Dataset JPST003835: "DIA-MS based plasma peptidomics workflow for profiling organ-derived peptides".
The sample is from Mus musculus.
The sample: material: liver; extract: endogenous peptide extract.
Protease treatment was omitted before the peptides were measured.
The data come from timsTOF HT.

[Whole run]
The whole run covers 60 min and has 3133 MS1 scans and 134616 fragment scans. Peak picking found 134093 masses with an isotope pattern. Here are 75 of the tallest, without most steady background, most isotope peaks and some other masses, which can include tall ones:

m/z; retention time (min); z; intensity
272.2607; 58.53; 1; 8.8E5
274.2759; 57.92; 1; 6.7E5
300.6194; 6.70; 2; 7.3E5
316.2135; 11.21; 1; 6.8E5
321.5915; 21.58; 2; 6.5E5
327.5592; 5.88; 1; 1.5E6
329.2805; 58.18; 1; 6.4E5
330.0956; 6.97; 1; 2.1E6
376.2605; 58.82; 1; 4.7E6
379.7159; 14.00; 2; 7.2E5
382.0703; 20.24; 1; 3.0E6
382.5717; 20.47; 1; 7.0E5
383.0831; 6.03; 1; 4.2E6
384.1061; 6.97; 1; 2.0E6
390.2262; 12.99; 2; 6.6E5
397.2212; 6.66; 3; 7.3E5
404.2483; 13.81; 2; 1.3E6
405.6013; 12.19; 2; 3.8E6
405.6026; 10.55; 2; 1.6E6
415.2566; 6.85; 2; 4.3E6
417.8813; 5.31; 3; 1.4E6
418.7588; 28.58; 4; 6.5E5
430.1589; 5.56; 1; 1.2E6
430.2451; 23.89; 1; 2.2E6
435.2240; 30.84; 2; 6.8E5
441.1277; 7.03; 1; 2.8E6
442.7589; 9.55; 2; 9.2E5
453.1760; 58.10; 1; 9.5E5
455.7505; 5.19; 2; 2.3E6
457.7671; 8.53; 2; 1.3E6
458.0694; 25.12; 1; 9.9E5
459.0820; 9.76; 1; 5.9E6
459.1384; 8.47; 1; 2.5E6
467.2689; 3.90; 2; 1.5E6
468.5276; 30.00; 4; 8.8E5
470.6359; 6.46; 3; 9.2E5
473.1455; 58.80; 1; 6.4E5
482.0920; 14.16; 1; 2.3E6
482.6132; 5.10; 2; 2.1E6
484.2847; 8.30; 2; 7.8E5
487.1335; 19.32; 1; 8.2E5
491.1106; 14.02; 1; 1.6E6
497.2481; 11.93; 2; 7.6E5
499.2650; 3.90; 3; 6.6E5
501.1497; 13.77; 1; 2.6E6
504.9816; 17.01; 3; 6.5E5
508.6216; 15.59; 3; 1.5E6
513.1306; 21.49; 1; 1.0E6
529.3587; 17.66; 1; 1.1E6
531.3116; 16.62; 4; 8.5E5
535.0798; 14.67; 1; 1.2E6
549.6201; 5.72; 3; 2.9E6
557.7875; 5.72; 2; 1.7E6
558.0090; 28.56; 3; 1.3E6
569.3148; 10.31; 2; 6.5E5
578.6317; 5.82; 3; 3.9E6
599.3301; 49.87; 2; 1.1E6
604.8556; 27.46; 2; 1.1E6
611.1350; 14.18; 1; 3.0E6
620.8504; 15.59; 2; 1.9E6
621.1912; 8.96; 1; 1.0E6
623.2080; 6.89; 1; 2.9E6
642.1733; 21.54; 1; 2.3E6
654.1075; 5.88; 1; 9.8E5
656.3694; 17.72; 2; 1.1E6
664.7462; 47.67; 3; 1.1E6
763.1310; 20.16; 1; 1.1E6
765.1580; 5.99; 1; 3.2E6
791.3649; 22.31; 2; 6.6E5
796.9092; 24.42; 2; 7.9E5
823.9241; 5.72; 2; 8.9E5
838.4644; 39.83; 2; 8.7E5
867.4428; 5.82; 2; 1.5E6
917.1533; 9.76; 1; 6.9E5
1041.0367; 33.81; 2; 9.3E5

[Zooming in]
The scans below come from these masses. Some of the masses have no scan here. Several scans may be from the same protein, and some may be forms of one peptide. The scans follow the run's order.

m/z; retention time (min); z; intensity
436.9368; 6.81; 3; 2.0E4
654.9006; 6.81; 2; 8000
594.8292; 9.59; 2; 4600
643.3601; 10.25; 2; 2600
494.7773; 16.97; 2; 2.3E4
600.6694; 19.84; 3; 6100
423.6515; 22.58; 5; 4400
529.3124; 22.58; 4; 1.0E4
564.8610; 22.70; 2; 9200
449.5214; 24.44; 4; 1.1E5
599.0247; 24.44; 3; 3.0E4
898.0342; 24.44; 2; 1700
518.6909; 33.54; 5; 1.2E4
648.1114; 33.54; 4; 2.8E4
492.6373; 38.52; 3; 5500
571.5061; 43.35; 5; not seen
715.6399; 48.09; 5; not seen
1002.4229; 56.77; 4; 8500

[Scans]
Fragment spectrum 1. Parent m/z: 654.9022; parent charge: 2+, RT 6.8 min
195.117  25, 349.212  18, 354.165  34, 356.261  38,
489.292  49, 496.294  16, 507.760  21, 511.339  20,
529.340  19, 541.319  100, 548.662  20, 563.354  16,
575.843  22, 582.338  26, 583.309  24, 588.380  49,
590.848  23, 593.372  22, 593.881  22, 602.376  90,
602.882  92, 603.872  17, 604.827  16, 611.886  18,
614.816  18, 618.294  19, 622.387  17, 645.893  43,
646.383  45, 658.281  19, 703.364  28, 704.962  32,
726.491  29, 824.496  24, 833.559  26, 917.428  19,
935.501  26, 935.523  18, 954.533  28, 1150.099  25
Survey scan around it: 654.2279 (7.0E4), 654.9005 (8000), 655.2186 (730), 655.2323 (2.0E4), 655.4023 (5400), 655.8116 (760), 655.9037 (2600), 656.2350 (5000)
What each peak is:
ion	m/z
y3	354.165
y5	583.309
y7	824.496
y9^2	541.319
y10^2	590.848
b3	356.261
b6	726.491
b10^2	602.376
y8-H2O	935.523
y10-NH3^2	582.338
b10-H2O^2	593.372
parent-H2O^2	645.893
parent-NH3^2	646.383
b10^2 M+1	602.882
Proposed peptide: KVKEKLKTTFS
Conf.: very high, 99%
From: Apolipoprotein C-I (Apoc1, P34928)

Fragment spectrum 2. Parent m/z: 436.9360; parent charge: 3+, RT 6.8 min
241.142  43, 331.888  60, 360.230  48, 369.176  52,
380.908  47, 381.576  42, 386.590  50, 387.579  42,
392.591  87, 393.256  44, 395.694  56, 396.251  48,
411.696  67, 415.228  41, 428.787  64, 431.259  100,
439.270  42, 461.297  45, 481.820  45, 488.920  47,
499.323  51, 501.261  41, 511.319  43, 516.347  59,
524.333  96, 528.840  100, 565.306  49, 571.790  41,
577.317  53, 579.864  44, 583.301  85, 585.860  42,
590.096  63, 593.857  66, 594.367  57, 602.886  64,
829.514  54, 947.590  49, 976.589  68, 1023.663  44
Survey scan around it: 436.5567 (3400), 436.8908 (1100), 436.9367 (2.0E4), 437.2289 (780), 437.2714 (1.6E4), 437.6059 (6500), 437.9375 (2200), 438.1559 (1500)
What each peak is:
ion	m/z
y5	583.301
b9^2	528.840
y5-H2O	565.306
b10-NH3^2	593.857
parent-NH3^3	431.259
Proposed peptide: KVKEKLKTTFS
Conf.: low, 60%
Close rivals: something else - low, 40%
From: Apolipoprotein C-I (Apoc1, P34928), if the peptide is right

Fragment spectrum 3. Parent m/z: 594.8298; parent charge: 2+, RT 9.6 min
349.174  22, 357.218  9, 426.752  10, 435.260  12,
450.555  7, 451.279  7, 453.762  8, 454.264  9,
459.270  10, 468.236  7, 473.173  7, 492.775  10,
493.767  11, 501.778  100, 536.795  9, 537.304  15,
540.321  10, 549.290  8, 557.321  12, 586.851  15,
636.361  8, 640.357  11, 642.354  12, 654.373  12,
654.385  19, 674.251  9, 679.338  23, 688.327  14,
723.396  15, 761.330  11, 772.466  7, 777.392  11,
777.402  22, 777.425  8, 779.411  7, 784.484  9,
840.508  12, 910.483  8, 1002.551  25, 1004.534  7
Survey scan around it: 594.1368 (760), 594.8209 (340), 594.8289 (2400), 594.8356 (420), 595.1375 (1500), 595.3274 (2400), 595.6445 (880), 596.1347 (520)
What each peak is:
ion	m/z
y3	349.174
y5	549.290
y7	777.402
y9	1002.551
y9^2	501.778
y9-H2O^2	492.775
PKVE internal	454.264
PKVETV internal	654.385
Proposed peptide: SVPKVETVKSD
Conf.: high, 90%
From: Eukaryotic translation initiation factor 5 (Eif5, P59325)

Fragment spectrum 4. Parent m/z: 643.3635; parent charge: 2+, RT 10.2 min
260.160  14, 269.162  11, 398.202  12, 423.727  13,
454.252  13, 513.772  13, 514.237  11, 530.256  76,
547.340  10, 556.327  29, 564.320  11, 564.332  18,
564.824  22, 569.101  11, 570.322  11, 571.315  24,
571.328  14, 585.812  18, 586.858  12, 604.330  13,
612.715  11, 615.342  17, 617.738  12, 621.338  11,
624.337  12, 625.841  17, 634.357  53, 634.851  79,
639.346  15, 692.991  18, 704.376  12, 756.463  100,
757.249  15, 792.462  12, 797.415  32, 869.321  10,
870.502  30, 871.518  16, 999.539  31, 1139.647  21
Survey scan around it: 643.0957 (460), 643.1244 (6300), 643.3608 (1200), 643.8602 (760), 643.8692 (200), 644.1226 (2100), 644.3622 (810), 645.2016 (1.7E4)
What each peak is:
ion	m/z
y2	260.160
y7	756.463
y8	870.502
y9	999.539
y10^2	564.320
b5	530.256
b8	797.415
b11	1139.647
b11^2	570.322
b3-H2O	269.162
b4-H2O	398.202
b9-H2O^2	454.252
parent-H2O^2	634.357
parent-NH3^2	634.851
Proposed peptide: GTKENPGLKTIQ
Conf.: very high, 99%
From: Peroxisomal sarcosine oxidase (Pipox, Q9D826)

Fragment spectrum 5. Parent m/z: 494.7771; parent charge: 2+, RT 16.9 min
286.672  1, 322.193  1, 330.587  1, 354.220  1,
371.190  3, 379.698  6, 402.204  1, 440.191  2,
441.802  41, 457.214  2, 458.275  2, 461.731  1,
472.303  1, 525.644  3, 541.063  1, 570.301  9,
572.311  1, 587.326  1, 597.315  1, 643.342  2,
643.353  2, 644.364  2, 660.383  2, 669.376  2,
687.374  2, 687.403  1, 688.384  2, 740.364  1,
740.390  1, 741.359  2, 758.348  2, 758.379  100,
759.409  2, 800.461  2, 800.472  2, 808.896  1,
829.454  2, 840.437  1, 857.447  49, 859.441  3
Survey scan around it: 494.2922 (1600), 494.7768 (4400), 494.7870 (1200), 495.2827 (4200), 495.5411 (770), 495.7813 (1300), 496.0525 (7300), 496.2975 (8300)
What each peak is:
ion	m/z
y6	687.374
y7	800.461
b4	458.275
b5	572.311
b6	643.353
b7	758.379
b7^2	379.698
b8	857.447
y6-H2O	669.376
b7-H2O	740.364
b7-NH3	741.359
b8-NH3	840.437
a8	829.454
RNAD internal	457.214
Proposed peptide: STIRNADVI
Conf.: very high, 99%
From: Phosphatidylcholine translocator ABCB4 (Abcb4, P21440)

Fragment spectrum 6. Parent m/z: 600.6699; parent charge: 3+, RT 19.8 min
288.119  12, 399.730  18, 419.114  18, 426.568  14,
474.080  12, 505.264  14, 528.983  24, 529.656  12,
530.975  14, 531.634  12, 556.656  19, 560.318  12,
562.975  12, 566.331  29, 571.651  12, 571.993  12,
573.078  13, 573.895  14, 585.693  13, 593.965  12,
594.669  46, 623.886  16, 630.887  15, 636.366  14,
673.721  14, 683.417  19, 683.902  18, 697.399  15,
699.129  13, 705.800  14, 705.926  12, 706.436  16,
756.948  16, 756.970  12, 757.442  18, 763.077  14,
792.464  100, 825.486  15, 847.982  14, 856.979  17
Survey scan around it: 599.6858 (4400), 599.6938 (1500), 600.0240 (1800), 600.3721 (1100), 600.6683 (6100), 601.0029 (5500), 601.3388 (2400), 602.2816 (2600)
What each peak is:
ion	m/z
y12^2	683.417
y13^2	756.948
y14^2	792.464
y15^2	856.979
b3	288.119
b15^2	847.982
parent-H2O^3	594.669
Proposed peptide: SEAFGKVKEKLKTTFS
Conf.: high, 90%
From: Apolipoprotein C-I (Apoc1, P34928)

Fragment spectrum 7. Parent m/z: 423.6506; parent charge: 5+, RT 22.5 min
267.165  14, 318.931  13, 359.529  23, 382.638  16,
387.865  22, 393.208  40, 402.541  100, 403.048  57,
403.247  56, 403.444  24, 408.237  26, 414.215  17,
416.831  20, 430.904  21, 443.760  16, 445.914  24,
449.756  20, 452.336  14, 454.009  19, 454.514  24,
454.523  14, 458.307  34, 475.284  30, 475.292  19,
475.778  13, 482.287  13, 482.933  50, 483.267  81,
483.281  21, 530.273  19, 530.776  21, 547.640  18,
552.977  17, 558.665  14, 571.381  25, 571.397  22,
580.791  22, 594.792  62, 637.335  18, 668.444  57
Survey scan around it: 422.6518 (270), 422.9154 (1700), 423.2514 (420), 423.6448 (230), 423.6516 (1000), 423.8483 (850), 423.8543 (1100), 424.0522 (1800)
What each peak is:
ion	m/z
y4	458.307
y5	571.397
y6	668.444
b8^3	359.529
b9^3	402.541
b11^3	482.933
b13^3	552.977
b8-NH3^2	530.273
b9-NH3^2	594.792
b11^3 M+1	483.267
b8-NH3^2 M+1	530.776
Proposed peptide: YRRTVDREELKPIRLLG
Conf.: high, 90%
From: Carnitine O-palmitoyltransferase 1, liver isoform (Cpt1a, P97742)

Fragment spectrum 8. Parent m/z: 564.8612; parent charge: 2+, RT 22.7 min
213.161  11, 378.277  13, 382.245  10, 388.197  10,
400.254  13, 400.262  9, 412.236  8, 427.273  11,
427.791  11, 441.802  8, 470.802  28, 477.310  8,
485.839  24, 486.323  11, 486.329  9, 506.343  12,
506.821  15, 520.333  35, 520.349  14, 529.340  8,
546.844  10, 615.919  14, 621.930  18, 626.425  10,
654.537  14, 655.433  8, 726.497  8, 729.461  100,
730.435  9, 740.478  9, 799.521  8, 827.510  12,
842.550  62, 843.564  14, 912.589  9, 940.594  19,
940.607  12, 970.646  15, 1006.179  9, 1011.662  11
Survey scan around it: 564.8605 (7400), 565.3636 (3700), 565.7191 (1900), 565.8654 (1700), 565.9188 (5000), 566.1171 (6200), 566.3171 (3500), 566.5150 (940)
What each peak is:
ion	m/z
y7	729.461
y8	842.550
y9	970.646
b4	400.254
b8	827.510
b9	940.594
b9^2	470.802
b10^2	520.333
y9-NH3^2	477.310
b4-H2O	382.245
LV internal	213.161
Proposed peptide: SAKITRLGLVA
Conf.: very high, 99%
From: Beta-1-syntrophin (Sntb1, Q99L88)

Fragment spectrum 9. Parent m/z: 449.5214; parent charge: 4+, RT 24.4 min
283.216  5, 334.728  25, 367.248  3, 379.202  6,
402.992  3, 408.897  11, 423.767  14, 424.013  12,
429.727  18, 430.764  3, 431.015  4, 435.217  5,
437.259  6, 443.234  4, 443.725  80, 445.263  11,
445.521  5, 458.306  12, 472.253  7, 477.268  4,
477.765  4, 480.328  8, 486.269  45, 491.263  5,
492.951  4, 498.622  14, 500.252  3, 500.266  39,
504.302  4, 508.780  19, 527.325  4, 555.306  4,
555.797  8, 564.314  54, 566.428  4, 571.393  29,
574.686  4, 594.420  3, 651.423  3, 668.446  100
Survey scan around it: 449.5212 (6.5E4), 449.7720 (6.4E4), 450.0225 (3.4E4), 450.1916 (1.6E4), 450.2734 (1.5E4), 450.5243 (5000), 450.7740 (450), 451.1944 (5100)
Relative to scan 7, the neutral mass is about 319.16 Da lighter. Shared peaks include scan 7's y4, y5 and y6.
What each peak is:
ion	m/z
y4	458.306
y5	571.393
y6	668.446
y6^2	334.728
b4	472.253
b6^2	379.202
b7^2	443.725
b8^2	500.266
b9^2	564.314
b10^3	408.897
b12^3	498.622
y6-NH3	651.423
b8-H2O^2	491.263
b9-H2O^2	555.306
b9-NH3^2	555.797
parent-NH3^4	445.263
PIR internal	367.248
PIRL internal	480.328
VDRE internal	500.252
Proposed peptide: RTVDREELKPIRLLG
Conf.: very high, 99%
From: Carnitine O-palmitoyltransferase 1, liver isoform (Cpt1a, P97742)

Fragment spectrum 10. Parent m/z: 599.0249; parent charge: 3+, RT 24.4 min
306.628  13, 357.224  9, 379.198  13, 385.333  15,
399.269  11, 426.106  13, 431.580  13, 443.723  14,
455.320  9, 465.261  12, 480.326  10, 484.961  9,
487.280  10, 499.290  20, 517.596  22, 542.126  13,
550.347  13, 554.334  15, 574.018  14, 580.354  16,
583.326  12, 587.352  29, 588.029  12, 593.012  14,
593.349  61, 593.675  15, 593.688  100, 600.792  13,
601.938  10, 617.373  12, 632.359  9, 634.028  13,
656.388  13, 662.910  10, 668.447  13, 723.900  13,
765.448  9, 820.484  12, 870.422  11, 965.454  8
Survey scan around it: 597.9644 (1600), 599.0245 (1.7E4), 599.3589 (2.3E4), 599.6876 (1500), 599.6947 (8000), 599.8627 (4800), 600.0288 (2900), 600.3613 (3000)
Same neutral mass as scan 9, in a different charge state and at about the same time. Shared peaks include scan 9's b6^2, b7^2 and y6.
What each peak is:
ion	m/z
y6	668.447
y8^2	455.320
b3	357.224
b6^2	379.198
b7^2	443.723
parent-H2O^3	593.012
parent-NH3^3	593.349
parent-NH3^3 M+1	593.688
Proposed peptide: RTVDREELKPIRLLG
Conf.: high, 90%
From: Carnitine O-palmitoyltransferase 1, liver isoform (Cpt1a, P97742)

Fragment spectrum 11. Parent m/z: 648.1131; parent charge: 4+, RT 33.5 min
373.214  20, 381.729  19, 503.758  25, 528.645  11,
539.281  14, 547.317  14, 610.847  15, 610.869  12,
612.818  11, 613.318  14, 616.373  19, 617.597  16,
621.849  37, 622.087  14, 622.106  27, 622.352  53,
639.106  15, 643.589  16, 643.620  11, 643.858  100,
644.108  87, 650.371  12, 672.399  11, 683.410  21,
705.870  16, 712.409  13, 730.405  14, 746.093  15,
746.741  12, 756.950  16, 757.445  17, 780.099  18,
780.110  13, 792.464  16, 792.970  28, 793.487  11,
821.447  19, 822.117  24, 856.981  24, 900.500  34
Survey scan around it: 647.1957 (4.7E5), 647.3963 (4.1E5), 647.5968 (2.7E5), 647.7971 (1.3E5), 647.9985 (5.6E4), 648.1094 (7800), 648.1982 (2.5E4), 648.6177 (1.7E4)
Relative to scan 6, this peptide measures about 789.44 Da heavier. Shared peaks include scan 6's y12^2, y13^2, y14^2 and y15^2.
What each peak is:
ion	m/z
y12^2	683.410
y13^2	756.950
y14^2	792.464
y14^3	528.645
y15^2	856.981
y16^2	900.500
b8^2	503.758
b9^2	539.281
b10^2	612.818
b18^3	712.409
b19^3	746.093
parent-NH3^4	643.858
b10^2 M+1	613.318
parent-NH3^4 M+1	644.108
y13^2 M+1	757.445
y14^2 M+1	792.970
Proposed peptide: KTRAWFSEAFGKVKEKLKTTFS
Conf.: high, 90%
From: Apolipoprotein C-I (Apoc1, P34928)

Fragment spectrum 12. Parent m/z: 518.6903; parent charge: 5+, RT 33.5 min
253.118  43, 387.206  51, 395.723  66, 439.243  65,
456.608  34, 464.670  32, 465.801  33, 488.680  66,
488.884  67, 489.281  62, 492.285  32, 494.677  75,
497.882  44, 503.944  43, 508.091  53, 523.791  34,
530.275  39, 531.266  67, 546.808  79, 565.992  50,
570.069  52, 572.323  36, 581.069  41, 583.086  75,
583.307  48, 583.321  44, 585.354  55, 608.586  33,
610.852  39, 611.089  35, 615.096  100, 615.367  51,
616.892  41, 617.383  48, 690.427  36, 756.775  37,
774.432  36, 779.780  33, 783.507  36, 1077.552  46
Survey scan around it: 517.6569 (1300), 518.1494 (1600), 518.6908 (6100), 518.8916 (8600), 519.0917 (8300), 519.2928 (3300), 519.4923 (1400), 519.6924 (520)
What each peak is:
ion	m/z
y2	253.118
y5	583.307
b6^2	395.723
b7^2	439.243
b9	1077.552
b20^3	779.780
b6-NH3^2	387.206
b9-H2O^2	530.275
Proposed peptide: KTRAWFSEAFGKVKEKLKTTFS
Conf.: low, 60%
Close rivals: something else - low, 40%
From: Apolipoprotein C-I (Apoc1, P34928), if the peptide is right

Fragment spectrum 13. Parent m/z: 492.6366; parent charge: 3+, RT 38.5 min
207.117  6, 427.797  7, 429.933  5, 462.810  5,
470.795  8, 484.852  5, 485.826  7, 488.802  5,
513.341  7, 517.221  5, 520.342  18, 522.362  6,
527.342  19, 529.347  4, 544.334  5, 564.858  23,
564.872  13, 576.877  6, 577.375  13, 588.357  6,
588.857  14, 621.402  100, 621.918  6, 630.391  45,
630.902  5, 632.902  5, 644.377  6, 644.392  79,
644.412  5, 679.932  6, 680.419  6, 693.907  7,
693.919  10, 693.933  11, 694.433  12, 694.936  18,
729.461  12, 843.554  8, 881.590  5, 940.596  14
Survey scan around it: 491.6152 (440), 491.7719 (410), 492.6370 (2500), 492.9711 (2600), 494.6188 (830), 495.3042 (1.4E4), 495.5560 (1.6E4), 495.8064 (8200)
Compared with scan 8, this peptide measures about 347.18 Da heavier. The peaks in common include scan 8's y7. Shifted by that mass, divided by the ion's charge: scan 8's b9^2 to 644.392 (b12^2 here), b10^2 to 693.933 (b13^2 here).
What each peak is:
ion	m/z
y7	729.461
y9^2	485.826
y11^2	564.858
y12^2	621.402
y13^2	694.936
b12^2	644.392
b13^2	693.933
b13^2 M+1	694.433
Proposed peptide: SFLSAKITRLGLVA
Conf.: very high, 99%
From: Beta-1-syntrophin (Sntb1, Q99L88)

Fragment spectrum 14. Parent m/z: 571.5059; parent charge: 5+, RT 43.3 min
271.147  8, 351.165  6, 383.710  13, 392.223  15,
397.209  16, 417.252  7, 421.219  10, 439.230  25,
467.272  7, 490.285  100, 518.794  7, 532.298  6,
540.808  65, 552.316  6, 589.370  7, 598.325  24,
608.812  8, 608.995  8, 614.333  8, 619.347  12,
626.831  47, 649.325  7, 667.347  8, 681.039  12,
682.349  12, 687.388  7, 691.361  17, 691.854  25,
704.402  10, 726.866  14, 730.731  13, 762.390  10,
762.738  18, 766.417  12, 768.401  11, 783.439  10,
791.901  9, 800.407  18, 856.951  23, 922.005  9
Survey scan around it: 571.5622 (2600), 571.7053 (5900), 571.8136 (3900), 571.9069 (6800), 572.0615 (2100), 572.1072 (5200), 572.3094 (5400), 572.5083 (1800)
What each peak is: no assignments
Proposed peptide: not identified

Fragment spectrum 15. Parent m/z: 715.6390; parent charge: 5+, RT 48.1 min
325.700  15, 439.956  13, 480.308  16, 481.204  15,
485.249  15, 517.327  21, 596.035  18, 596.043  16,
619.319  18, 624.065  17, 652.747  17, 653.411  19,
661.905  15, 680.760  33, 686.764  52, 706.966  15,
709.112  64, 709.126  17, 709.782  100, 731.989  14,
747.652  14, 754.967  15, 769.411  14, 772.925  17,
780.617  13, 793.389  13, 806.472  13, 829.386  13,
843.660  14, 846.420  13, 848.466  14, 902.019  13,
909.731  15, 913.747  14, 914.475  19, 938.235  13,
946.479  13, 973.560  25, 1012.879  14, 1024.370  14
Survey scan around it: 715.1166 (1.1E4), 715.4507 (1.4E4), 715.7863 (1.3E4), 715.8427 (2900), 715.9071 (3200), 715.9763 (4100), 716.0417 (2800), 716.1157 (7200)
What each peak is: no assignments
Proposed peptide: no reliable match

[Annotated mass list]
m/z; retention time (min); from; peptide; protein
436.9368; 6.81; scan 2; KVKEKLKTTFS (uncertain); Apoc1, if the peptide is right
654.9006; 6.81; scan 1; KVKEKLKTTFS; Apoc1
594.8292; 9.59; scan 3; SVPKVETVKSD; Eif5
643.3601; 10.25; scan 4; GTKENPGLKTIQ; Pipox
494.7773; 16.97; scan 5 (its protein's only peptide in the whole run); STIRNADVI; Abcb4 (rests on one peptide)
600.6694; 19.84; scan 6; SEAFGKVKEKLKTTFS; Apoc1
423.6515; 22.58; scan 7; YRRTVDREELKPIRLLG; Cpt1a
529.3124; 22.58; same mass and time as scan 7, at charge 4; YRRTVDREELKPIRLLG; Cpt1a
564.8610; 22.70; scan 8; SAKITRLGLVA; Sntb1
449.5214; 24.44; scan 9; RTVDREELKPIRLLG; Cpt1a
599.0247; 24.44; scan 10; RTVDREELKPIRLLG; Cpt1a
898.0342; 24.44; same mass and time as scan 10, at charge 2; RTVDREELKPIRLLG; Cpt1a
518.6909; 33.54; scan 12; KTRAWFSEAFGKVKEKLKTTFS (uncertain); Apoc1, if the peptide is right
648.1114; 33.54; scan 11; KTRAWFSEAFGKVKEKLKTTFS; Apoc1
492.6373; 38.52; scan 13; SFLSAKITRLGLVA; Sntb1
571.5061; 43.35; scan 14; no label; -
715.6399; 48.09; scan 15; no label; -
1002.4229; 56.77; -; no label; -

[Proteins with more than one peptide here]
- Scans 1, 6 and 11: 3 peptides of Apolipoprotein C-I (Apoc1, P34928). These scans cover residues 67-88 of its 88 residues. Scans 2 and 12 may belong here too.
- Scans 7, 9 and 10: 2 peptides of Carnitine O-palmitoyltransferase 1, liver isoform (Cpt1a, P97742). These scans cover residues 282-298 of its 773 residues.
- Scans 8 and 13: 2 peptides of Beta-1-syntrophin (Sntb1, Q99L88). These scans cover residues 524-537 of its 537 residues.